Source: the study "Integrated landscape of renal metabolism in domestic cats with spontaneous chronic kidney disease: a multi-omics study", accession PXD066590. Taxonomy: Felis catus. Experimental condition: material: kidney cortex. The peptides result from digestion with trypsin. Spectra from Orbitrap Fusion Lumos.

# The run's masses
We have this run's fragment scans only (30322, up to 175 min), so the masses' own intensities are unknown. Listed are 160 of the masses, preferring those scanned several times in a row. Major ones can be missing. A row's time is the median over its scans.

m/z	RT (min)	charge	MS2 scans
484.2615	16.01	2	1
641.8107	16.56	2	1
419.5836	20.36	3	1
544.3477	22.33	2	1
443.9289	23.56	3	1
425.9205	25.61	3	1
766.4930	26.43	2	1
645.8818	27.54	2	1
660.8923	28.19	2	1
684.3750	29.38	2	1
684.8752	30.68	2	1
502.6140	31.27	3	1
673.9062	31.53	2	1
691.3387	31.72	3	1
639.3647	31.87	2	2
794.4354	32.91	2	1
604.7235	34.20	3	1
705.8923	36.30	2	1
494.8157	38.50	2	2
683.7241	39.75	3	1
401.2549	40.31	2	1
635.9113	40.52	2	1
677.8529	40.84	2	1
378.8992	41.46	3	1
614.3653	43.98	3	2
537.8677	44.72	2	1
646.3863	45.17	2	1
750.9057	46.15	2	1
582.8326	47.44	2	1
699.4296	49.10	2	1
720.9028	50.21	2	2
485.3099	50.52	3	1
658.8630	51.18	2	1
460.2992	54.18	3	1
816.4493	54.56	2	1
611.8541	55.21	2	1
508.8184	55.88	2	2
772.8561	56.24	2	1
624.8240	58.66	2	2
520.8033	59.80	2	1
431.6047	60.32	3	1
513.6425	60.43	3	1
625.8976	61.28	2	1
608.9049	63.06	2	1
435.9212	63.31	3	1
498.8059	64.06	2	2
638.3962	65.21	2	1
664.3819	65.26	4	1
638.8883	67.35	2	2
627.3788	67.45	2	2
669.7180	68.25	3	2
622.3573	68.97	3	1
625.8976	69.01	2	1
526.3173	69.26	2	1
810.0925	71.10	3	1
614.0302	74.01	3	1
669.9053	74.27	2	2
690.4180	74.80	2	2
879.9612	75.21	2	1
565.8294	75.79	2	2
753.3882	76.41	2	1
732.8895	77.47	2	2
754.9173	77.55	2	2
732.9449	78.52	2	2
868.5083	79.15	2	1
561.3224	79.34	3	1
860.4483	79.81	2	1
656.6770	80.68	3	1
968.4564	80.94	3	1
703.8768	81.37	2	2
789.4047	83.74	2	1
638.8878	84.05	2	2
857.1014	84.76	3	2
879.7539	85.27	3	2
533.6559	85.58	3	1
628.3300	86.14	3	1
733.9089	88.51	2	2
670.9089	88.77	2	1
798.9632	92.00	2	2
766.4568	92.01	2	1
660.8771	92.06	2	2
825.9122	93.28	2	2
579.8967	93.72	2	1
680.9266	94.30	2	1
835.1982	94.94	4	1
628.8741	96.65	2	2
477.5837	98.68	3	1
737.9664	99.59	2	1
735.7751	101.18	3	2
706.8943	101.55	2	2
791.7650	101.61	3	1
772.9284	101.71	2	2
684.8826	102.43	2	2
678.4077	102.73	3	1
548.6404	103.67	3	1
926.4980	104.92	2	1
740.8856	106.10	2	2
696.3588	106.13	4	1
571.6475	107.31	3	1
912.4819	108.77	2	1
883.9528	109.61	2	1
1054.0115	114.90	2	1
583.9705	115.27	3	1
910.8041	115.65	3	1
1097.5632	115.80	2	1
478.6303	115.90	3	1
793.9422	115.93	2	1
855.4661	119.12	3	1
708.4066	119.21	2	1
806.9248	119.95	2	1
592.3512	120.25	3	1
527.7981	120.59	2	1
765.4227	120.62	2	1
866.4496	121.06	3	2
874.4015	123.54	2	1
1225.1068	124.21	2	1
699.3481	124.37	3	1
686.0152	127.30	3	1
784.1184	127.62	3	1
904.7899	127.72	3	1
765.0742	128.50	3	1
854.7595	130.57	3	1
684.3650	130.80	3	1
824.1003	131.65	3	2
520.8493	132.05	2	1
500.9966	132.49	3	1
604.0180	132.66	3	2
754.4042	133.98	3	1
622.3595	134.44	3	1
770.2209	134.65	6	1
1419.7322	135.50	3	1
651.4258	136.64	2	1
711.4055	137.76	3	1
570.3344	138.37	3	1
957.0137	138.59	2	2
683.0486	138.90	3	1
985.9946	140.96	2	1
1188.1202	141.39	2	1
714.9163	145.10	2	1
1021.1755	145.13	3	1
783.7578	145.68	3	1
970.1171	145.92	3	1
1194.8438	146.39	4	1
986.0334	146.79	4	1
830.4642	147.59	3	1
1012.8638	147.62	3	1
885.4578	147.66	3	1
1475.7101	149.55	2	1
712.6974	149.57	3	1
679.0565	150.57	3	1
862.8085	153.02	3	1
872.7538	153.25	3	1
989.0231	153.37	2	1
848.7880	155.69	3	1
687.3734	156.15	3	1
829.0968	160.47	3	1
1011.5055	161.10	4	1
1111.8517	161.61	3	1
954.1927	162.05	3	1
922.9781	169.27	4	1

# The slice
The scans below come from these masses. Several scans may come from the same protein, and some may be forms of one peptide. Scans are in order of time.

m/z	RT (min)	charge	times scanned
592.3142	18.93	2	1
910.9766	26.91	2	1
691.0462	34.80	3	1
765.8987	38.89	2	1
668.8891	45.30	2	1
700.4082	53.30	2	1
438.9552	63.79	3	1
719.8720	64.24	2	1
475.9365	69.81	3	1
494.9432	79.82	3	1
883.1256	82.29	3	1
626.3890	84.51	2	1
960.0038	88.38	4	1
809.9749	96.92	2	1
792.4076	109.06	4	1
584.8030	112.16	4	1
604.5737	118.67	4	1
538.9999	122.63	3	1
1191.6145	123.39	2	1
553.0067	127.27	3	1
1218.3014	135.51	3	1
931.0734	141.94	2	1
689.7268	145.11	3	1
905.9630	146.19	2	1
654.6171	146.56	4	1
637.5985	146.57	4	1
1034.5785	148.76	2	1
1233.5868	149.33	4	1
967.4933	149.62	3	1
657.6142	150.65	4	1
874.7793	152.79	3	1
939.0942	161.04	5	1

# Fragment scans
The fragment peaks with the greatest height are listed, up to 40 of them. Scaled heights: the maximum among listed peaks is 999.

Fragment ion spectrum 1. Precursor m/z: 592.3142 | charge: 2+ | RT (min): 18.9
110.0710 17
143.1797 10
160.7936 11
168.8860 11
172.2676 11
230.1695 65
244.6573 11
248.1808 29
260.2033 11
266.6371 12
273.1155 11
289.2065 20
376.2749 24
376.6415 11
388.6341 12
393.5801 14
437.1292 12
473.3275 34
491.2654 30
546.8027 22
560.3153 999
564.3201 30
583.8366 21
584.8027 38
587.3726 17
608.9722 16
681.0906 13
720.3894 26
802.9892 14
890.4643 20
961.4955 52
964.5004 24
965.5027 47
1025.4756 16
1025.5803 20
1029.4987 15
Annotation: none made
Match: no confident match

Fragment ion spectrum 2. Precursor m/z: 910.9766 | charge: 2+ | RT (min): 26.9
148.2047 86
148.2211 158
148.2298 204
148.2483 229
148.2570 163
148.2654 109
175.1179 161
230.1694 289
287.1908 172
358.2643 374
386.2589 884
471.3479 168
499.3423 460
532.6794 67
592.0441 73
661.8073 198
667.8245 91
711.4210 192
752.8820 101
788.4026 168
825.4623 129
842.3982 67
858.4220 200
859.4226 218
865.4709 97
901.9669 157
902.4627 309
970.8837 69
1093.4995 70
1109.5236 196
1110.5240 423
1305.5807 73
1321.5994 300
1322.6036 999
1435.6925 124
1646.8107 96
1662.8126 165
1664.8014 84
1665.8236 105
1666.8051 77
Annotation:
| m/z | ion |
|---|---|
| 175.12 | y1 |
| 858.42 | y8 |
| 1109.52 | y10 |
| 1321.60 | y12 |
| 287.19 | b1 |
| 386.26 | b2 |
| 499.34 | b3 |
| 711.42 | b5 |
| 825.46 | b6 |
| 358.26 | a2 |
| 471.35 | a3 |
| 901.97 | parent-NH3^2 |
| 230.17 | cleaved tag |
| 859.42 | y8+i |
| 902.46 | parent-NH3^2+i |
| 1110.52 | y10+i |
| 1322.60 | y12+i |
Match: [TMT6plex]-GVIPDNHPNC[Carbamidomethyl]VAAAR picked at isotope +1 (0.55); alternatively [TMT6plex]-GVIPDNHPN[Deamidated]C[Carbamidomethyl]VAAAR (0.45)
A deamidated peptide is hard to tell from a heavier isotope of the unmodified one.

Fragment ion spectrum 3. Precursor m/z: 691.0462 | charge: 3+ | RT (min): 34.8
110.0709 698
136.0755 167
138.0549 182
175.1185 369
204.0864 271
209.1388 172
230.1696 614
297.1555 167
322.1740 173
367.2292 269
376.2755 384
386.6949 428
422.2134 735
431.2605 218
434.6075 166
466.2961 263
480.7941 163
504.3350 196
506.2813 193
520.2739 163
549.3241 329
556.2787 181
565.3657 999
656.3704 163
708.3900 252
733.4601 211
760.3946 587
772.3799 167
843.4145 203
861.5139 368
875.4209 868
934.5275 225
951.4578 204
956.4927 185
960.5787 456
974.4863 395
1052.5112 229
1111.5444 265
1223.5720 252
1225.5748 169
Annotation:
| m/z | ion |
|---|---|
| 175.12 | y1 |
| 760.39 | y8 |
| 875.42 | y9 |
| 974.49 | y10 |
| 1111.54 | y11 |
| 556.28 | y11^2 |
| 367.23 | b1 |
| 466.30 | b2 |
| 565.37 | b3 |
| 733.46 | b5 |
| 861.51 | b6 |
| 431.26 | b6^2 |
| 960.58 | b7 |
| 480.79 | b7^2 |
| 549.32 | b8^2 |
| 656.37 | b10^2 |
| 297.16 | internal PAQ |
| 110.07 | Imm-H |
| 230.17 | cleaved tag |
Match: [TMT6plex]-HVVPAQVHVN[Deamidated]GGALASER (0.90)

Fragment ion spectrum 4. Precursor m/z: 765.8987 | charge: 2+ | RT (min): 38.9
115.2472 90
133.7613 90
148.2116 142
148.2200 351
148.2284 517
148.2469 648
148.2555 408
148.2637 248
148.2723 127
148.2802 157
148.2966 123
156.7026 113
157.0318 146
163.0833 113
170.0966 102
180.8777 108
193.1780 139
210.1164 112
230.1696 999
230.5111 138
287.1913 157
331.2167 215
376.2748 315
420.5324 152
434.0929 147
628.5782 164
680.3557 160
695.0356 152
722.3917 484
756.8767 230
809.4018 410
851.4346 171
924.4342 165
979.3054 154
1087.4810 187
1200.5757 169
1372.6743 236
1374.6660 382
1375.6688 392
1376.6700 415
Annotation:
| m/z | ion |
|---|---|
| 376.27 | y1 |
| 680.36 | y4 |
| 809.40 | y5 |
| 924.43 | y6 |
| 1087.48 | y7 |
| 1200.58 | y8 |
| 331.22 | b1 |
| 722.39 | b4 |
| 851.43 | b5 |
| 230.17 | cleaved tag |
Match: [TMT6plex]-TLYDEGC[Carbamidomethyl]SK[TMT6plex] (0.99)

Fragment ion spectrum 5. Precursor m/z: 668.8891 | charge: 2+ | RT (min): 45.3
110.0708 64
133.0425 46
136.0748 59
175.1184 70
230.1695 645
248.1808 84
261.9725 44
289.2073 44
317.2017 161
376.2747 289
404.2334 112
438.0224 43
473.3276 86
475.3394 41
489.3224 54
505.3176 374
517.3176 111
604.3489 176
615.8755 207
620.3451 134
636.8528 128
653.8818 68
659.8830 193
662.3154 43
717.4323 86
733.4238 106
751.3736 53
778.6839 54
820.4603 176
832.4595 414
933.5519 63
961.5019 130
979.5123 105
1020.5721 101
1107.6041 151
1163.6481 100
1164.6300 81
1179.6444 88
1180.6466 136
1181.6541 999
Annotation:
| m/z | ion |
|---|---|
| 376.27 | y1 |
| 505.32 | y2 |
| 620.35 | y3 |
| 733.42 | y4 |
| 820.46 | y5 |
| 933.55 | y6 |
| 1020.57 | y7 |
| 317.20 | b1 |
| 404.23 | b2 |
| 517.32 | b3 |
| 604.35 | b4 |
| 717.43 | b5 |
| 832.46 | b6 |
| 961.50 | b7 |
| 289.21 | a1 |
| 489.32 | a3 |
| 659.88 | parent-H2O^2 |
| 230.17 | cleaved tag |
Match: [TMT6plex]-SSLSIDEK[TMT6plex] (0.99)

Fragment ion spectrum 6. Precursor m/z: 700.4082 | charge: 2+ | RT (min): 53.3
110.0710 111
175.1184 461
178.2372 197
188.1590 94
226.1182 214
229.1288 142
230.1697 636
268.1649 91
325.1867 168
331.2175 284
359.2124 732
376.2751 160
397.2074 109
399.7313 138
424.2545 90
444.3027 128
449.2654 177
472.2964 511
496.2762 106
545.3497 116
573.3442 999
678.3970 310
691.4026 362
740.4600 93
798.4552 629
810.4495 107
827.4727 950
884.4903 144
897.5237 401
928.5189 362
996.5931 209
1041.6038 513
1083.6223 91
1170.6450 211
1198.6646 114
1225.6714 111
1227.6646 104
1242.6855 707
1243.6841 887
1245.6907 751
Annotation:
| m/z | ion |
|---|---|
| 175.12 | y1 |
| 359.21 | y3 |
| 472.30 | y4 |
| 897.52 | y8 |
| 449.27 | y8^2 |
| 996.59 | y9 |
| 1083.62 | y10 |
| 928.52 | b7 |
| 1041.60 | b8 |
| 1225.67 | b10 |
| 691.40 | parent-H2O^2 |
| 230.17 | cleaved tag |
Match: [TMT6plex]-SSVSPIQIPSR (0.99)

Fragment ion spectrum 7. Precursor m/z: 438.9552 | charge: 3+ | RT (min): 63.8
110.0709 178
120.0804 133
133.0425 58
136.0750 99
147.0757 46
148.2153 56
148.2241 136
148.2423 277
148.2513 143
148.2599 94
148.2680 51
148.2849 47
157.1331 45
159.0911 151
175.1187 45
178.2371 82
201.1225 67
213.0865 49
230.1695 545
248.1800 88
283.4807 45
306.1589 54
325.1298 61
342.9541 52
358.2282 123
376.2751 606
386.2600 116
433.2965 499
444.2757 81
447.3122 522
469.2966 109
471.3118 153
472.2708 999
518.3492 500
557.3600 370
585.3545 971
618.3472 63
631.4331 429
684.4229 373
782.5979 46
Annotation:
| m/z | ion |
|---|---|
| 376.28 | y1 |
| 447.31 | y2 |
| 518.35 | y3 |
| 631.43 | y4 |
| 471.31 | b3 |
| 585.35 | b4 |
| 684.42 | b5 |
| 557.36 | a4 |
| 230.17 | cleaved tag |
Match: [TMT6plex]-AIGNVIAAK[TMT6plex] (0.98)

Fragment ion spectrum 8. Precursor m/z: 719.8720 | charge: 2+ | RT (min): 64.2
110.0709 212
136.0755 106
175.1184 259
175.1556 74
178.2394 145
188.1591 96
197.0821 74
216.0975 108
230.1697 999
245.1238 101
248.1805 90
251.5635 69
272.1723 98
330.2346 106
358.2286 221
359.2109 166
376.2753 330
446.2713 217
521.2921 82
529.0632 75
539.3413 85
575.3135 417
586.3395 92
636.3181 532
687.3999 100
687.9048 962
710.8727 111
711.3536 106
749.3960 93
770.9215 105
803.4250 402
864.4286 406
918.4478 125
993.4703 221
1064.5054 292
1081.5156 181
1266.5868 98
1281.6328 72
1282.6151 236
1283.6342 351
Annotation:
| m/z | ion |
|---|---|
| 175.12 | y1 |
| 446.27 | y4 |
| 575.31 | y5 |
| 803.43 | y7 |
| 918.45 | y8 |
| 1081.52 | y9 |
| 358.23 | b1 |
| 521.29 | b2 |
| 636.32 | b3 |
| 749.40 | b4 |
| 864.43 | b5 |
| 993.47 | b6 |
| 1064.51 | b7 |
| 245.12 | y2-NH3 |
| 330.23 | a1 |
| 710.87 | parent-H2O^2 |
| 711.35 | parent-NH3^2 |
| 136.08 | Imm-Y |
| 230.17 | cleaved tag |
Match: [TMT6plex]-QYDIDEAISR (0.99)

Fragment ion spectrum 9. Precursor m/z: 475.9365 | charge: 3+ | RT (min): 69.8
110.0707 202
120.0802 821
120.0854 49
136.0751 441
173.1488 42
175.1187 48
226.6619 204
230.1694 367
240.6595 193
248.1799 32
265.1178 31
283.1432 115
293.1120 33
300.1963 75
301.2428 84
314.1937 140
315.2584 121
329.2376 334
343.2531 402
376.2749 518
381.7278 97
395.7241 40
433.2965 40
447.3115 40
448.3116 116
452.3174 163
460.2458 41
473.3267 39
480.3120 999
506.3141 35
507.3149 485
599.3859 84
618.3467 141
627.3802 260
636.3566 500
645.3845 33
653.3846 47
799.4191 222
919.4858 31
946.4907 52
Annotation:
| m/z | ion |
|---|---|
| 376.27 | y1 |
| 507.31 | y2 |
| 636.36 | y3 |
| 799.42 | y4 |
| 946.49 | y5 |
| 343.25 | b1 |
| 480.31 | b2 |
| 240.66 | b2^2 |
| 627.38 | b3 |
| 314.19 | b3^2 |
| 395.72 | b4^2 |
| 919.49 | b5 |
| 460.25 | b5^2 |
| 618.35 | y3-H2O |
| 315.26 | a1 |
| 452.32 | a2 |
| 599.39 | a3 |
| 265.12 | internal YE-CO |
| 293.11 | internal YE |
| 110.07 | Imm-H |
| 120.08 | Imm-F |
| 136.08 | Imm-Y |
| 230.17 | cleaved tag |
Match: [TMT6plex]-LHFYEMK[TMT6plex] (0.99)

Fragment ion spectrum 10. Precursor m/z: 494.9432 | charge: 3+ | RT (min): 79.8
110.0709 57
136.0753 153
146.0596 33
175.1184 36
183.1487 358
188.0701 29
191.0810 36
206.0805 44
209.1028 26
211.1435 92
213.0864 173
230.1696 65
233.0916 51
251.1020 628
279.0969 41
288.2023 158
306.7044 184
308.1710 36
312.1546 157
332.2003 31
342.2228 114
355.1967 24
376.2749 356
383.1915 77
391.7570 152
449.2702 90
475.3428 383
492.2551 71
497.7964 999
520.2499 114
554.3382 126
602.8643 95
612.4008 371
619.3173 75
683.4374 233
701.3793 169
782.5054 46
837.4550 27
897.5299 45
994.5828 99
Annotation:
| m/z | ion |
|---|---|
| 376.27 | y1 |
| 475.34 | y2 |
| 612.40 | y3 |
| 306.70 | y3^2 |
| 683.44 | y4 |
| 342.22 | y4^2 |
| 782.51 | y5 |
| 391.76 | y5^2 |
| 897.53 | y6 |
| 449.27 | y6^2 |
| 994.58 | y7 |
| 497.80 | y7^2 |
| 554.34 | y8^2 |
| 602.86 | y9^2 |
| 279.10 | b2 |
| 251.10 | a2 |
| 183.15 | internal PL-CO |
| 209.10 | internal AH |
| 211.14 | internal PL |
| 213.09 | internal PD |
| 308.17 | internal VAH |
| 312.15 | internal PDV |
| 383.19 | internal PDVA |
| 520.25 | internal PDVAH |
| 619.32 | internal PDVAHV |
| 110.07 | Imm-H |
| 136.08 | Imm-Y |
| 230.17 | cleaved tag |
Match: DYPLPDVAHVK[TMT6plex] (0.99)

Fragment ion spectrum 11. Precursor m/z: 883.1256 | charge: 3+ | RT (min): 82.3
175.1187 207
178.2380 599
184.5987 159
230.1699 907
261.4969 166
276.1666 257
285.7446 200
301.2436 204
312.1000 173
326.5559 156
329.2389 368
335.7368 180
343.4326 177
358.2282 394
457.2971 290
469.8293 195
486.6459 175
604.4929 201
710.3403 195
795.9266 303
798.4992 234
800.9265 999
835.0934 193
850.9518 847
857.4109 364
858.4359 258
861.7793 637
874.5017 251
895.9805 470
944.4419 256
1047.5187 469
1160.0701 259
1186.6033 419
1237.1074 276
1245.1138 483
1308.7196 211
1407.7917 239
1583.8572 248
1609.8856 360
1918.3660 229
Annotation:
| m/z | ion |
|---|---|
| 175.12 | y1 |
| 276.17 | y2 |
| 857.41 | y9 |
| 944.44 | y10 |
| 800.93 | y14^2 |
| 858.44 | y15^2 |
| 1160.07 | y20^2 |
| 329.24 | b1 |
| 1047.52 | b7 |
| 795.93 | b10^2 |
| 895.98 | b12^2 |
| 301.24 | a1 |
| 230.17 | cleaved tag |
Match: [TMT6plex]-VITEEMN[Deamidated]GK[TMT6plex]ELSPGSGPGETR (0.90)

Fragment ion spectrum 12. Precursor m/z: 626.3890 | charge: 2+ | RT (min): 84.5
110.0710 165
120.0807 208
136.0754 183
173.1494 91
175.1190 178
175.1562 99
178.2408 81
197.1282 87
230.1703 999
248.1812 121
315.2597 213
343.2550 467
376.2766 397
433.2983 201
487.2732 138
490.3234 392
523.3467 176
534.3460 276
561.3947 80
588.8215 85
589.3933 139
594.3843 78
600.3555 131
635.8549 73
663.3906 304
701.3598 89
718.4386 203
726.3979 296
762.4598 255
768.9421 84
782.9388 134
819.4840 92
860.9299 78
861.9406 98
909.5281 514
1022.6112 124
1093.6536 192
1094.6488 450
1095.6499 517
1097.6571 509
Annotation:
| m/z | ion |
|---|---|
| 376.28 | y1 |
| 433.30 | y2 |
| 534.35 | y3 |
| 663.39 | y4 |
| 762.46 | y5 |
| 909.53 | y6 |
| 343.26 | b1 |
| 490.32 | b2 |
| 589.39 | b3 |
| 718.44 | b4 |
| 819.48 | b5 |
| 315.26 | a1 |
| 561.39 | a3 |
| 120.08 | Imm-F |
| 230.17 | cleaved tag |
Match: [TMT6plex]-LFVETGK[TMT6plex] (0.99)

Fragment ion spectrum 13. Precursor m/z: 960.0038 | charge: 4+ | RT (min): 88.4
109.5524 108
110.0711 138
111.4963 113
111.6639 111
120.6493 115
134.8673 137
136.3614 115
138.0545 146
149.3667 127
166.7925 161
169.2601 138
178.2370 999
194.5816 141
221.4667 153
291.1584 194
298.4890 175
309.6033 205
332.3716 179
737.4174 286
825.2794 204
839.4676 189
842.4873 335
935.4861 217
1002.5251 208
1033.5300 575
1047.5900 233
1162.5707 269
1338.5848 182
Annotation:
| m/z | ion |
|---|---|
| 1033.53 | y7 |
| 1162.57 | y8 |
| 1002.53 | b7 |
| 737.42 | b9^2 |
| 842.49 | b11^2 |
| 1047.59 | b15^2 |
| 935.49 | b21^3 |
| 110.07 | Imm-H |
Match: [TMT6plex]-SQTVLEN[Deamidated]NK[TMT6plex]PLPEALQGQHMEPSEEQSK[TMT6plex] (0.50); alternatively [TMT6plex]-SQTVLENN[Deamidated]K[TMT6plex]PLPEALQGQHMEPSEEQSK[TMT6plex] (0.05)
Too few site-determining ions to place the modification firmly.

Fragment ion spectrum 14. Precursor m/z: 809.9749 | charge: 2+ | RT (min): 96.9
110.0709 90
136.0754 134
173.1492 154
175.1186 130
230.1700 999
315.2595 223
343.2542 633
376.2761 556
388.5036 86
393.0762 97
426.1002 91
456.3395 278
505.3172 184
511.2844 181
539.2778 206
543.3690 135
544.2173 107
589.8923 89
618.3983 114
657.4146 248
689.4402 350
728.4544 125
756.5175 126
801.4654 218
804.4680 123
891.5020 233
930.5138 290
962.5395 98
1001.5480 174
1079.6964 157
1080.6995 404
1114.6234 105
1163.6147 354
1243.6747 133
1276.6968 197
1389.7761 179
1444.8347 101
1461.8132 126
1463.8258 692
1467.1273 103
Annotation:
| m/z | ion |
|---|---|
| 376.28 | y1 |
| 505.32 | y2 |
| 618.40 | y3 |
| 689.44 | y4 |
| 804.47 | y5 |
| 891.50 | y6 |
| 962.54 | y7 |
| 1163.61 | y9 |
| 1276.70 | y10 |
| 343.25 | b1 |
| 456.34 | b2 |
| 543.37 | b3 |
| 657.41 | b4 |
| 728.45 | b5 |
| 930.51 | b7 |
| 1001.55 | b8 |
| 1114.62 | b9 |
| 1243.67 | b10 |
| 315.26 | a1 |
| 801.47 | parent-NH3^2 |
| 230.17 | cleaved tag |
Match: [TMT6plex]-LISNASDALEK[TMT6plex] (0.99)

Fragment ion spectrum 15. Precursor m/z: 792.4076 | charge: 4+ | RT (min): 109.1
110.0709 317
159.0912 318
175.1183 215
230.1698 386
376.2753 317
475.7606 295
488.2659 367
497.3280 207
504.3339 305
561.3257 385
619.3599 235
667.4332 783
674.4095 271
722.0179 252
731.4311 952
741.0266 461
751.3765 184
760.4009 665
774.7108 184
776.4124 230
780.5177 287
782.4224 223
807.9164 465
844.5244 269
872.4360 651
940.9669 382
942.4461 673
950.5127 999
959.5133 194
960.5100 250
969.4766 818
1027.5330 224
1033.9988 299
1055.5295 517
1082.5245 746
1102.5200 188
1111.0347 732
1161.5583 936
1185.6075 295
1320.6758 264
Annotation:
| m/z | ion |
|---|---|
| 175.12 | y1 |
| 959.51 | y9 |
| 1185.61 | y11 |
| 751.38 | y13^2 |
| 807.92 | y14^2 |
| 872.44 | y15^2 |
| 940.97 | y16^2 |
| 969.48 | y17^2 |
| 1034.00 | y18^2 |
| 1082.52 | y19^2 |
| 722.02 | y19^3 |
| 1111.03 | y20^2 |
| 741.03 | y20^3 |
| 1161.56 | y21^2 |
| 774.71 | y21^3 |
| 561.33 | b3 |
| 674.41 | b4 |
| 731.43 | b5 |
| 1102.52 | y20-NH3^2 |
| 497.33 | b3-CH4SO |
| 667.43 | b5-CH4SO |
| 780.52 | b6-CH4SO |
| 110.07 | Imm-H |
| 230.17 | cleaved tag |
| 960.51 | y9+i |
Match: [TMT6plex]-M[Oxidation]LALGITGPEGHELC[Carbamidomethyl]RPEAVEAEATLR picked at isotope +1 (0.40)

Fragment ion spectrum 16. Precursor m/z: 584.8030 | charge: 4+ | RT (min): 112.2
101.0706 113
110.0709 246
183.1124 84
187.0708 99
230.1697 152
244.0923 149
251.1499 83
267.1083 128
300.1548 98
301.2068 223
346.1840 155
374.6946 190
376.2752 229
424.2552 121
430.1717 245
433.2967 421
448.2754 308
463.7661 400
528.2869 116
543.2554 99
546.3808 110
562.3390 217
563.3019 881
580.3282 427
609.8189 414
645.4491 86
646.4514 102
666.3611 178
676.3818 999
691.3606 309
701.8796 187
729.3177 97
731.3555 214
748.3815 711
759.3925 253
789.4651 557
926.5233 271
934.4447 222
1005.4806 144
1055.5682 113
Annotation: none made
Match: not identified

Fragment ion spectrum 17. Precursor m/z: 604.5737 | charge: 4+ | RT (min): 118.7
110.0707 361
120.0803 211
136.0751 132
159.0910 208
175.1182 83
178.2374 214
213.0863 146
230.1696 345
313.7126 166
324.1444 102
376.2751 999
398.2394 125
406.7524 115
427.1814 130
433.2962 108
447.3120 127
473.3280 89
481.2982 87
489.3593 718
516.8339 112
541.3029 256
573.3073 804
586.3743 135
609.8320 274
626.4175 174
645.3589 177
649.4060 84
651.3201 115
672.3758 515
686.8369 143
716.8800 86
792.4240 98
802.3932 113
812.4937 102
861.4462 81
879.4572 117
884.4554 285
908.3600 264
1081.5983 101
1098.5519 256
Annotation:
| m/z | ion |
|---|---|
| 376.28 | y1 |
| 489.36 | y2 |
| 626.42 | y3 |
| 313.71 | y3^2 |
| 812.49 | y4 |
| 406.75 | y4^2 |
| 1081.60 | y7 |
| 541.30 | y7^2 |
| 609.83 | y8^2 |
| 716.88 | y10^2 |
| 573.31 | b3 |
| 672.38 | b4 |
| 884.46 | b6 |
| 1098.55 | b8 |
| 802.39 | b13^2 |
| 398.24 | y4-NH3^2 |
| 213.09 | internal PD |
| 324.14 | internal WH |
| 427.18 | internal DVPD |
| 110.07 | Imm-H |
| 159.09 | Imm-W |
| 230.17 | cleaved tag |
Match: [TMT6plex]-DIDVPDVDVHGPDWHLK[TMT6plex] (0.99)

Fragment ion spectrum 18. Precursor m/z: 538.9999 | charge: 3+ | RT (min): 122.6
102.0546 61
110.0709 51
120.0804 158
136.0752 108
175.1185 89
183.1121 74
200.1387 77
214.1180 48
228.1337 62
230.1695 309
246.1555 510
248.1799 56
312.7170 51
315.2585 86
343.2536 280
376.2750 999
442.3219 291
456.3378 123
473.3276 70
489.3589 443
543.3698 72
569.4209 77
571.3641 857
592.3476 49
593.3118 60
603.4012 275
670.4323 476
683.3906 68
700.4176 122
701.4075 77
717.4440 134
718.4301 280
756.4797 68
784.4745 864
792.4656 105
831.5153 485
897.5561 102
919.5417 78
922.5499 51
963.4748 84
Annotation:
| m/z | ion |
|---|---|
| 376.28 | y1 |
| 489.36 | y2 |
| 603.40 | y3 |
| 718.43 | y4 |
| 831.52 | y5 |
| 343.25 | b1 |
| 442.32 | b2 |
| 571.36 | b3 |
| 670.43 | b4 |
| 784.47 | b5 |
| 897.56 | b6 |
| 700.42 | y4-H2O |
| 701.41 | y4-NH3 |
| 315.26 | a1 |
| 543.37 | a3 |
| 756.48 | a5 |
| 200.14 | internal NL-CO |
| 214.12 | internal VN |
| 228.13 | internal NL |
| 102.05 | Imm-E |
| 230.17 | cleaved tag |
Match: [TMT6plex]-LVEVNLN[Deamidated]NIK[TMT6plex] (0.90); alternatively [TMT6plex]-LVEVNLNN[Deamidated]IK[TMT6plex] (0.10)
Too few site-determining ions to place the modification firmly.

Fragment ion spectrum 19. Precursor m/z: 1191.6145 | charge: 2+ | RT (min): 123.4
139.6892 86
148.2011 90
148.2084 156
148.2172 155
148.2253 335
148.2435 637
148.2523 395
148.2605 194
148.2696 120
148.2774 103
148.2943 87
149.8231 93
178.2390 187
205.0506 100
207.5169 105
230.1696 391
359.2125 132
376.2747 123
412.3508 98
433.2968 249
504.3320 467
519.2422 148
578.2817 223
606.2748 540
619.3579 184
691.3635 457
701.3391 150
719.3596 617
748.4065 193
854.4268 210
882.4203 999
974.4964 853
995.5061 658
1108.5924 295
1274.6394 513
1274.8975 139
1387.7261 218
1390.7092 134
Annotation:
| m/z | ion |
|---|---|
| 376.27 | y1 |
| 433.30 | y2 |
| 504.33 | y3 |
| 619.36 | y4 |
| 748.41 | y5 |
| 974.50 | y7 |
| 1274.64 | y11 |
| 1387.73 | y12 |
| 359.21 | b1 |
| 519.24 | b2 |
| 606.27 | b3 |
| 719.36 | b4 |
| 882.42 | b5 |
| 995.51 | b6 |
| 1108.59 | b7 |
| 578.28 | a3 |
| 691.36 | a4 |
| 854.43 | a5 |
| 230.17 | cleaved tag |
Match: [TMT6plex]-EC[Carbamidomethyl]SIYLIGGSVPEEDAGK[TMT6plex] (0.99)

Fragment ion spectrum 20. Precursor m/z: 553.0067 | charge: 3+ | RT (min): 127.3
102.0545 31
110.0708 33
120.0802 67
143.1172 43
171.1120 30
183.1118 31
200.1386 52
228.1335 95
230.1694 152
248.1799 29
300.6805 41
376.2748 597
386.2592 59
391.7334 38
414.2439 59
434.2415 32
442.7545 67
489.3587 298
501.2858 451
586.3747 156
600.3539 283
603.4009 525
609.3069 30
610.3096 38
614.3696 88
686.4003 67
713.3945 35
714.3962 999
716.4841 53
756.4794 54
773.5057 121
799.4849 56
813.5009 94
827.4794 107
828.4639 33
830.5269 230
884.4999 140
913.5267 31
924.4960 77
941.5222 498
Annotation:
| m/z | ion |
|---|---|
| 376.27 | y1 |
| 489.36 | y2 |
| 603.40 | y3 |
| 716.48 | y4 |
| 773.51 | y5 |
| 830.53 | y6 |
| 386.26 | b2 |
| 501.29 | b3 |
| 600.35 | b4 |
| 714.40 | b5 |
| 827.48 | b6 |
| 884.50 | b7 |
| 941.52 | b8 |
| 586.37 | y3-NH3 |
| 756.48 | y5-NH3 |
| 813.50 | y6-NH3 |
| 924.50 | b8-NH3 |
| 686.40 | a5 |
| 799.48 | a6 |
| 913.53 | a8 |
| 143.12 | internal LG-CO |
| 171.11 | internal LG |
| 200.14 | internal NL-CO |
| 228.13 | internal NL |
| 230.17 | cleaved tag |
Match: [TMT6plex]-GVDVNLGGLNLK[TMT6plex] (0.99)

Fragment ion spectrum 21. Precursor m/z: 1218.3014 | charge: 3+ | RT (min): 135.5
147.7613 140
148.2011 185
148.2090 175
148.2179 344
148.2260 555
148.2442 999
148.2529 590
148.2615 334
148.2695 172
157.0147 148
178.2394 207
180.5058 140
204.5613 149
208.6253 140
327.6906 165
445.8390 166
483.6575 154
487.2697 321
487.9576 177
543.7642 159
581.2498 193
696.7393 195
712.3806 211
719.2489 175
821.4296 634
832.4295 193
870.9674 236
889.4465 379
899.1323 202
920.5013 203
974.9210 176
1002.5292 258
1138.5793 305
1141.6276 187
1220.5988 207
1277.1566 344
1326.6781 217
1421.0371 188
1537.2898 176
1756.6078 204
Annotation:
| m/z | ion |
|---|---|
| 832.43 | y10 |
| 889.45 | y11 |
| 1002.53 | y12 |
| 487.27 | b2 |
| 712.38 | b4 |
| 821.43 | b13^2 |
| 870.97 | b14^2 |
| 920.50 | b15^2 |
| 1138.58 | b19^2 |
Match: [TMT6plex]-QEPQPQRPPPAADVVASYDYLVIGGGSGGLASAR (0.90)

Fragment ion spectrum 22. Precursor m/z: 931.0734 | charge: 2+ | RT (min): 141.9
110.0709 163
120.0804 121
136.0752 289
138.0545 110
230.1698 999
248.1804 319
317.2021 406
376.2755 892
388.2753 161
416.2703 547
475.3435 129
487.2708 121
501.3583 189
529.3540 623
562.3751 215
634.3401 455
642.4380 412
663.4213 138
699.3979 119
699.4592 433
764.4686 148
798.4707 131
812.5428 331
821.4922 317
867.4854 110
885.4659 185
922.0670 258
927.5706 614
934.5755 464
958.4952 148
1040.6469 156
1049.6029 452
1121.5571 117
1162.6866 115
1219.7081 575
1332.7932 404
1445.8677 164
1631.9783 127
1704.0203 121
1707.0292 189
Annotation:
| m/z | ion |
|---|---|
| 376.28 | y1 |
| 475.34 | y2 |
| 562.38 | y3 |
| 663.42 | y4 |
| 764.47 | y5 |
| 821.49 | y6 |
| 934.58 | y7 |
| 1049.60 | y8 |
| 1162.69 | y9 |
| 1219.71 | y10 |
| 1332.79 | y11 |
| 1445.87 | y12 |
| 317.20 | b1 |
| 416.27 | b2 |
| 529.35 | b3 |
| 642.44 | b4 |
| 699.46 | b5 |
| 812.54 | b6 |
| 927.57 | b7 |
| 1040.65 | b8 |
| 388.28 | a2 |
| 501.36 | a3 |
| 922.07 | parent-H2O^2 |
| 230.17 | cleaved tag |
Match: [TMT6plex]-SVILGIDLGTTSVK[TMT6plex] (0.99)

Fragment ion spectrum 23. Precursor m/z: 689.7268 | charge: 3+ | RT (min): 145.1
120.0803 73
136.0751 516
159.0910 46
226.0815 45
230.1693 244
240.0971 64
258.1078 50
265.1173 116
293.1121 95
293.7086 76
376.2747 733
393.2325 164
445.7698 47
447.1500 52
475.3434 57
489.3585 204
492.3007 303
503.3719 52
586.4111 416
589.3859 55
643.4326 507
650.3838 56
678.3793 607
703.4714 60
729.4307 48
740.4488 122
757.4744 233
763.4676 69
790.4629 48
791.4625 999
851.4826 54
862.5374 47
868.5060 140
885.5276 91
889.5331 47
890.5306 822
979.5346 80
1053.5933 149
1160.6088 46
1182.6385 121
Annotation:
| m/z | ion |
|---|---|
| 376.27 | y1 |
| 489.36 | y2 |
| 586.41 | y3 |
| 293.71 | y3^2 |
| 643.43 | y4 |
| 757.47 | y5 |
| 885.53 | y6 |
| 393.23 | b1 |
| 492.30 | b2 |
| 678.38 | b3 |
| 791.46 | b4 |
| 890.53 | b5 |
| 1053.59 | b6 |
| 1182.64 | b7 |
| 740.45 | y5-NH3 |
| 868.51 | y6-NH3 |
| 1160.61 | y8-NH3 |
| 650.38 | a3 |
| 763.47 | a4 |
| 862.54 | a5 |
| 240.10 | internal EQ-H2O |
| 258.11 | internal EQ |
| 265.12 | internal YE-CO |
| 293.11 | internal YE |
| 136.08 | Imm-Y |
| 159.09 | Imm-W |
| 230.17 | cleaved tag |
Match: [TMT6plex]-YVWLVYEQNGPLK[TMT6plex] (0.99)

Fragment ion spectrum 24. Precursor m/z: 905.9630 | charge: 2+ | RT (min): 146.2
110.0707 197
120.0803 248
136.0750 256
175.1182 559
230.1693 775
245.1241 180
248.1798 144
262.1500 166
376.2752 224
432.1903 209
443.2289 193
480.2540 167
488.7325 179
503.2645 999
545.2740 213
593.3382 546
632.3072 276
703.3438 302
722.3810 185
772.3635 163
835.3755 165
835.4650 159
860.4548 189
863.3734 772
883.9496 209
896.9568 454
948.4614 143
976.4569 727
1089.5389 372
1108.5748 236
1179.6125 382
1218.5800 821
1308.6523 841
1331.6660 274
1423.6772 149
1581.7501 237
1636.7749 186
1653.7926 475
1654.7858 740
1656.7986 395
Annotation:
| m/z | ion |
|---|---|
| 175.12 | y1 |
| 262.15 | y2 |
| 480.25 | y4 |
| 593.34 | y5 |
| 722.38 | y6 |
| 835.47 | y7 |
| 1108.57 | y9 |
| 1179.61 | y10 |
| 1308.65 | y11 |
| 1423.68 | y12 |
| 503.26 | b3 |
| 632.31 | b4 |
| 703.34 | b5 |
| 863.37 | b6 |
| 976.46 | b7 |
| 1089.54 | b8 |
| 1218.58 | b9 |
| 1331.67 | b10 |
| 245.12 | y2-NH3 |
| 835.38 | a6 |
| 948.46 | a7 |
| 896.96 | parent-H2O^2 |
| 120.08 | Imm-F |
| 230.17 | cleaved tag |
Match: [TMT6plex]-GTDEAC[Carbamidomethyl]LIEIFASR (0.99)

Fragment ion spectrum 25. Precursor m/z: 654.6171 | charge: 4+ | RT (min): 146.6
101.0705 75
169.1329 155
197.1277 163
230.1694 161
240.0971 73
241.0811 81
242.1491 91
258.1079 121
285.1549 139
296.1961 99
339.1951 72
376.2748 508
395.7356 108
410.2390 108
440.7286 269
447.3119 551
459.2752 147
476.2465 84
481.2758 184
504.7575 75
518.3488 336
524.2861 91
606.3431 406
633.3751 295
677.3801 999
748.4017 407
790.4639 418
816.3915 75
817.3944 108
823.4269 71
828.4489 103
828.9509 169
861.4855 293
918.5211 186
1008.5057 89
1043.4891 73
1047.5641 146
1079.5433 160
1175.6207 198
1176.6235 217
Annotation:
| m/z | ion |
|---|---|
| 376.27 | y1 |
| 447.31 | y2 |
| 518.35 | y3 |
| 633.38 | y4 |
| 748.40 | y5 |
| 861.49 | y6 |
| 459.28 | b3 |
| 606.34 | b4 |
| 677.38 | b5 |
| 790.46 | b6 |
| 918.52 | b7 |
| 1047.56 | b8 |
| 1175.62 | b9 |
| 169.13 | internal PV-CO |
| 197.13 | internal PV |
| 240.10 | internal QE-H2O |
| 242.15 | internal LQ |
| 258.11 | internal QE |
| 285.15 | internal VNA |
| 296.20 | internal PVV |
| 410.24 | internal PVVN |
| 481.28 | internal PVVNA |
| 101.07 | Imm-Q |
| 230.17 | cleaved tag |
| 1176.62 | b9+i |
Match: [TMT6plex]-ASAFALQEQPVVNAVIDDAAK[TMT6plex] (0.99)

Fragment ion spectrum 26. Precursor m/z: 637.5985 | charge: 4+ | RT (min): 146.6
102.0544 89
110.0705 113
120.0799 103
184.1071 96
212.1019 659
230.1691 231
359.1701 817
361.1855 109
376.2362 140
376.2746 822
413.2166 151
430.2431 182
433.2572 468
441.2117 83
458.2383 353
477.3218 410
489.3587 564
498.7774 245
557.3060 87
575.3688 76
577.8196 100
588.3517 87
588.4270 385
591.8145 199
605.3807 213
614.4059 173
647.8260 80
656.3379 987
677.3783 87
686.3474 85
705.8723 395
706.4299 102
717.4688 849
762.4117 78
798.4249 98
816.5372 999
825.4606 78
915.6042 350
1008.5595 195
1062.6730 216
Annotation:
| m/z | ion |
|---|---|
| 376.27 | y1 |
| 477.32 | y2 |
| 605.38 | y3 |
| 706.43 | y4 |
| 614.41 | b4 |
| 376.24 | b5^2 |
| 433.26 | b6^2 |
| 498.78 | b7^2 |
| 591.81 | b8^2 |
| 656.34 | b9^2 |
| 705.87 | b10^2 |
| 762.41 | b11^2 |
| 588.35 | y3-NH3 |
| 647.83 | b9-NH3^2 |
| 102.05 | Imm-E |
| 110.07 | Imm-H |
| 230.17 | cleaved tag |
Match: [TMT6plex]-LTGLHNMWEVLESTTQTK[TMT6plex] picked at isotope +1 (0.99)

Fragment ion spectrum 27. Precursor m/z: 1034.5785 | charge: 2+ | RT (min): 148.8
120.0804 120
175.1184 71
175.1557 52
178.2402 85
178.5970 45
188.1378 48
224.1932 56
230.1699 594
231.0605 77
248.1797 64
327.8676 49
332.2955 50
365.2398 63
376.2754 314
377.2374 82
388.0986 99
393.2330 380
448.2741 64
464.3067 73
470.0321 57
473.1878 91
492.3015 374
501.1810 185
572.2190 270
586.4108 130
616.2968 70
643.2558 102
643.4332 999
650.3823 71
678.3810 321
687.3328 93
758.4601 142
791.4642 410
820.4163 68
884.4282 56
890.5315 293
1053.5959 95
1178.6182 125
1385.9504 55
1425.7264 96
Against scan 23, this peptide measures about 0.98 Da heavier. Recurring here: that scan's b2, b3, b4, b5, b6, y1, y3 and y4. Shifted by that mass: that scan's y5 to 758.46.
Annotation:
| m/z | ion |
|---|---|
| 376.28 | y1 |
| 586.41 | y3 |
| 643.43 | y4 |
| 758.46 | y5 |
| 1178.62 | y8 |
| 393.23 | b1 |
| 492.30 | b2 |
| 678.38 | b3 |
| 791.46 | b4 |
| 890.53 | b5 |
| 1053.60 | b6 |
| 1425.73 | b9 |
| 365.24 | a1 |
| 464.31 | a2 |
| 650.38 | a3 |
| 230.17 | cleaved tag |
Match: [TMT6plex]-YVWLVYEQN[Deamidated]GPLK[TMT6plex] (0.90)

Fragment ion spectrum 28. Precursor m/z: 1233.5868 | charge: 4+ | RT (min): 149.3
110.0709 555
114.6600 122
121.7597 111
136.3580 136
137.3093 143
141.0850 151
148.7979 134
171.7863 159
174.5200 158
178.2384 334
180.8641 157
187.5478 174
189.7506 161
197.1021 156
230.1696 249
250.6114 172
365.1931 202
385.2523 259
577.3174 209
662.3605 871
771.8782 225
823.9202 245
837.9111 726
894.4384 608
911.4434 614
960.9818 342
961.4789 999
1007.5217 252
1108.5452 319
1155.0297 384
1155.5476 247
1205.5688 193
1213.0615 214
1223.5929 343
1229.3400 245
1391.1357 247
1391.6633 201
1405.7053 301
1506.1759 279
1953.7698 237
Annotation:
| m/z | ion |
|---|---|
| 385.25 | y3 |
| 662.36 | y6 |
| 961.48 | y9 |
| 1108.55 | y10 |
| 1155.03 | y18^2 |
| 577.32 | b3 |
| 894.44 | b6 |
| 1007.52 | b7 |
| 1223.59 | b9 |
| 837.91 | b13^2 |
| 911.44 | b14^2 |
| 960.98 | b15^2 |
| 1405.71 | b11-H2O |
| 771.88 | b12-H2O^2 |
| 110.07 | Imm-H |
| 230.17 | cleaved tag |
| 1155.55 | y18^2+i |
Match: [TMT6plex]-FAESTEISELSHNFVMVNLEDEEEPK[TMT6plex]DEDFSPDGGYIPR picked at isotope +1 (0.65); alternatively [TMT6plex]-FAESTEISELSHNFVMVN[Deamidated]LEDEEEPK[TMT6plex]DEDFSPDGGYIPR (0.25)
A deamidated peptide is hard to tell from a heavier isotope of the unmodified one.

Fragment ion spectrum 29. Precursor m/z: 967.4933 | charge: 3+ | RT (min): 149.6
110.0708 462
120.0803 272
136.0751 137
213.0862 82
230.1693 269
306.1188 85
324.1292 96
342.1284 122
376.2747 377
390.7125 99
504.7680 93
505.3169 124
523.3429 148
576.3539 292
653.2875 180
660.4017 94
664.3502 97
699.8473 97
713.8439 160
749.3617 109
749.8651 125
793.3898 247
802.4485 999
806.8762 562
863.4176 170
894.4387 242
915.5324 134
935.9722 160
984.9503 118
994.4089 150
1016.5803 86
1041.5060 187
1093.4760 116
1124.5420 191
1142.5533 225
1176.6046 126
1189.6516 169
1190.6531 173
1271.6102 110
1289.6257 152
Annotation:
| m/z | ion |
|---|---|
| 376.27 | y1 |
| 523.34 | y2 |
| 660.40 | y3 |
| 1189.65 | y8 |
| 324.13 | b3 |
| 653.29 | b6 |
| 994.41 | b9 |
| 1093.48 | b10 |
| 306.12 | b3-H2O |
| 342.13 | internal PED |
| 110.07 | Imm-H |
| 120.08 | Imm-F |
| 136.08 | Imm-Y |
| 230.17 | cleaved tag |
| 1190.65 | y8+i |
Match: HGEEVTPEDVLSAAIYPDVFAHFK[TMT6plex] (0.90)

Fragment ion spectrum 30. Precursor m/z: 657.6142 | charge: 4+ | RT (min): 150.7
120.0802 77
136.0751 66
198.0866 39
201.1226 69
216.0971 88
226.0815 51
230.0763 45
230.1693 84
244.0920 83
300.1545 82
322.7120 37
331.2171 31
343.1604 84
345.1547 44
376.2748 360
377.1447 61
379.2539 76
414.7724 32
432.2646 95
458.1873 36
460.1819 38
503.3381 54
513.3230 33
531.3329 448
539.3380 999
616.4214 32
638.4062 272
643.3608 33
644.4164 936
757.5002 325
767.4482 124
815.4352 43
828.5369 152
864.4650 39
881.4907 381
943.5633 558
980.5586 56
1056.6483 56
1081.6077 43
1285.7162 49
Annotation:
| m/z | ion |
|---|---|
| 376.27 | y1 |
| 539.34 | y2 |
| 638.41 | y3 |
| 767.45 | y4 |
| 881.49 | y5 |
| 980.56 | y6 |
| 1081.61 | y7 |
| 331.22 | b1 |
| 432.26 | b2 |
| 531.33 | b3 |
| 644.42 | b4 |
| 757.50 | b5 |
| 828.54 | b6 |
| 943.56 | b7 |
| 1056.65 | b8 |
| 1285.72 | b10 |
| 864.47 | y5-NH3 |
| 513.32 | b3-H2O |
| 503.34 | a3 |
| 616.42 | a4 |
| 198.09 | internal NT-H2O |
| 201.12 | internal TV |
| 216.10 | internal NT |
| 226.08 | internal NE-H2O |
| 230.08 | internal ND |
| 244.09 | internal NE |
| 300.15 | internal LAD |
| 343.16 | internal DIN |
| 377.14 | internal NDF |
| 458.19 | internal DIND |
| 120.08 | Imm-F |
| 136.08 | Imm-Y |
| 230.17 | cleaved tag |
Match: [TMT6plex]-TTVLLADINDFNTVNEVYK[TMT6plex] (0.99)

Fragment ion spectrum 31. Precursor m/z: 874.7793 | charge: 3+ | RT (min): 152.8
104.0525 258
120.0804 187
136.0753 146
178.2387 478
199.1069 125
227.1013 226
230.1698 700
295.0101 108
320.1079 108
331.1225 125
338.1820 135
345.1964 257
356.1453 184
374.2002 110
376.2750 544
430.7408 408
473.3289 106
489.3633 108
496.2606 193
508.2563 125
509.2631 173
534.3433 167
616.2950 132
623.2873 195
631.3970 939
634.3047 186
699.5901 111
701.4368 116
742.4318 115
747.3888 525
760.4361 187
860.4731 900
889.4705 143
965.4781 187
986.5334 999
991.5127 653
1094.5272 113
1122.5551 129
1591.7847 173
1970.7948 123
Annotation:
| m/z | ion |
|---|---|
| 376.28 | y1 |
| 534.34 | y3 |
| 631.40 | y4 |
| 760.44 | y5 |
| 986.53 | y7 |
| 345.20 | b1 |
| 634.30 | b4 |
| 747.39 | b5 |
| 860.47 | b6 |
| 991.51 | b7 |
| 1122.56 | b8 |
| 742.43 | y5-H2O |
| 616.30 | b4-H2O |
| 199.11 | internal PE-CO |
| 227.10 | internal PE |
| 320.11 | internal MMG |
| 331.12 | internal GSAD |
| 356.15 | internal PEE |
| 104.05 | Imm-M |
| 230.17 | cleaved tag |
Match: [TMT6plex]-N[Deamidated]GMTLLMMGSADALPEEPSAK[TMT6plex] (0.98)

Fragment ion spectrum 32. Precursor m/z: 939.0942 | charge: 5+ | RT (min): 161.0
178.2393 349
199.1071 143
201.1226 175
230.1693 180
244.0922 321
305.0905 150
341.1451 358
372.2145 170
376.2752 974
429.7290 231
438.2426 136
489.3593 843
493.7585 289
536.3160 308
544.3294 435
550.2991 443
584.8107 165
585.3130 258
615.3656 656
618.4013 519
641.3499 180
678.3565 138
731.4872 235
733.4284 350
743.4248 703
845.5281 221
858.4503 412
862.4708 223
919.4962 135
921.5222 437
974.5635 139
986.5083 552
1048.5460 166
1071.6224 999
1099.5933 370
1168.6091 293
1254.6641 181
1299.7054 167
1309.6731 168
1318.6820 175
Annotation:
| m/z | ion |
|---|---|
| 376.28 | y1 |
| 489.36 | y2 |
| 618.40 | y3 |
| 731.49 | y4 |
| 845.53 | y5 |
| 974.56 | y6 |
| 1071.62 | y7 |
| 536.32 | y7^2 |
| 544.33 | b4 |
| 615.37 | b5 |
| 743.42 | b6 |
| 858.45 | b7 |
| 986.51 | b8 |
| 1099.59 | b9 |
| 1299.71 | b11 |
| 1309.67 | y21-NH3^2 |
| 1168.61 | b10-H2O |
| 201.12 | internal SL |
| 244.09 | internal QD |
| 305.09 | internal SGC[Carbamidomethyl] |
| 341.15 | internal PEN |
| 230.17 | cleaved tag |
Match: [TMT6plex]-GSLGAQDQLSLISGC[Carbamidomethyl]LNIQEAVEGALHIQEC[Carbamidomethyl]VPENLELK[TMT6plex] (0.90)

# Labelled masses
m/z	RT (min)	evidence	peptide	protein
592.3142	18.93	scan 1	not assigned	-
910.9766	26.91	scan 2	[TMT6plex]-GVIPDNHPNC[Carbamidomethyl]VAAAR picked at isotope +1 (uncertain)	HACL1
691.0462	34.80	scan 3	[TMT6plex]-HVVPAQVHVN[Deamidated]GGALASER	TNS1
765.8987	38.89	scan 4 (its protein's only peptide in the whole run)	[TMT6plex]-TLYDEGC[Carbamidomethyl]SK[TMT6plex]	PSMG2 (rests on one peptide)
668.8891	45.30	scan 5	[TMT6plex]-SSLSIDEK[TMT6plex]	COX4I1
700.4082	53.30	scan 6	[TMT6plex]-SSVSPIQIPSR	LONP2
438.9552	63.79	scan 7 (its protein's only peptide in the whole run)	[TMT6plex]-AIGNVIAAK[TMT6plex]	TTC23L (rests on one peptide)
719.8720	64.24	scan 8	[TMT6plex]-QYDIDEAISR	PYGM
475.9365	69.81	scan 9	[TMT6plex]-LHFYEMK[TMT6plex]	CD1H11orf54
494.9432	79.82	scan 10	DYPLPDVAHVK[TMT6plex]	COX4I1
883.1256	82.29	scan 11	[TMT6plex]-VITEEMN[Deamidated]GK[TMT6plex]ELSPGSGPGETR	EPB41L2
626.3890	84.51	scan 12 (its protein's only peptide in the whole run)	[TMT6plex]-LFVETGK[TMT6plex]	MRPS23 (rests on one peptide)
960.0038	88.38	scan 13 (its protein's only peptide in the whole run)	[TMT6plex]-SQTVLEN[Deamidated]NK[TMT6plex]PLPEALQGQHMEPSEEQSK[TMT6plex] (only a guess)	MRPS23, if the peptide is right (rests on one peptide)
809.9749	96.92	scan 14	[TMT6plex]-LISNASDALEK[TMT6plex]	TRAP1
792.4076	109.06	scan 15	[TMT6plex]-M[Oxidation]LALGITGPEGHELC[Carbamidomethyl]RPEAVEAEATLR picked at isotope +1 (only a guess)	DPYS, if the peptide is right
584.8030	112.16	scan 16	not assigned	-
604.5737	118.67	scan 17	[TMT6plex]-DIDVPDVDVHGPDWHLK[TMT6plex]	AHNAK
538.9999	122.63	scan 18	[TMT6plex]-LVEVNLN[Deamidated]NIK[TMT6plex] (site uncertain)	TMOD3
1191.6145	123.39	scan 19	[TMT6plex]-EC[Carbamidomethyl]SIYLIGGSVPEEDAGK[TMT6plex]	NIT2
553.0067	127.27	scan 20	[TMT6plex]-GVDVNLGGLNLK[TMT6plex]	AHNAK
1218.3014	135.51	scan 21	[TMT6plex]-QEPQPQRPPPAADVVASYDYLVIGGGSGGLASAR	Glutathione-disulfide reductase (A0ABI7YTM7)
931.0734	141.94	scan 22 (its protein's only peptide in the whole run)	[TMT6plex]-SVILGIDLGTTSVK[TMT6plex]	Carbohydrate kinase FGGY N-terminal domain-containing protein (A0ABI7ZVS4) (rests on one peptide)
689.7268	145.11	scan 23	[TMT6plex]-YVWLVYEQNGPLK[TMT6plex]	PEBP1
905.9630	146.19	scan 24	[TMT6plex]-GTDEAC[Carbamidomethyl]LIEIFASR	ANXA11
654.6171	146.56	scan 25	[TMT6plex]-ASAFALQEQPVVNAVIDDAAK[TMT6plex]	DLST
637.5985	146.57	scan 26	[TMT6plex]-LTGLHNMWEVLESTTQTK[TMT6plex] picked at isotope +1	SPTBN1
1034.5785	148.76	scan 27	[TMT6plex]-YVWLVYEQN[Deamidated]GPLK[TMT6plex]	PEBP1
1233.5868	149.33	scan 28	[TMT6plex]-FAESTEISELSHNFVMVNLEDEEEPK[TMT6plex]DEDFSPDGGYIPR picked at isotope +1 (uncertain)	TXNDC12
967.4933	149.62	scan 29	HGEEVTPEDVLSAAIYPDVFAHFK[TMT6plex]	pyruvate carboxylase (A0ABI8ASF2)
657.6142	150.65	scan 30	[TMT6plex]-TTVLLADINDFNTVNEVYK[TMT6plex]	2-iminobutanoate/2-iminopropanoate deaminase (A0ABI7YKF6)
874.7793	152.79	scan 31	[TMT6plex]-N[Deamidated]GMTLLMMGSADALPEEPSAK[TMT6plex]	USP14
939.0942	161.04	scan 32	[TMT6plex]-GSLGAQDQLSLISGC[Carbamidomethyl]LNIQEAVEGALHIQEC[Carbamidomethyl]VPENLELK[TMT6plex]	CRYL1

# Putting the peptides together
- Scans 5 and 10: 2 peptides of Cytochrome c oxidase subunit 4 (COX4I1, A0ABI7WGZ5). These scans cover residues 52-62 and 80-87 of its 178 residues.
- Scans 17 and 20: 2 peptides of PDZ domain-containing protein (AHNAK, A0ABI8ARC1). These scans cover residues 4158-4174 and 5297-5308 of its 5751 residues.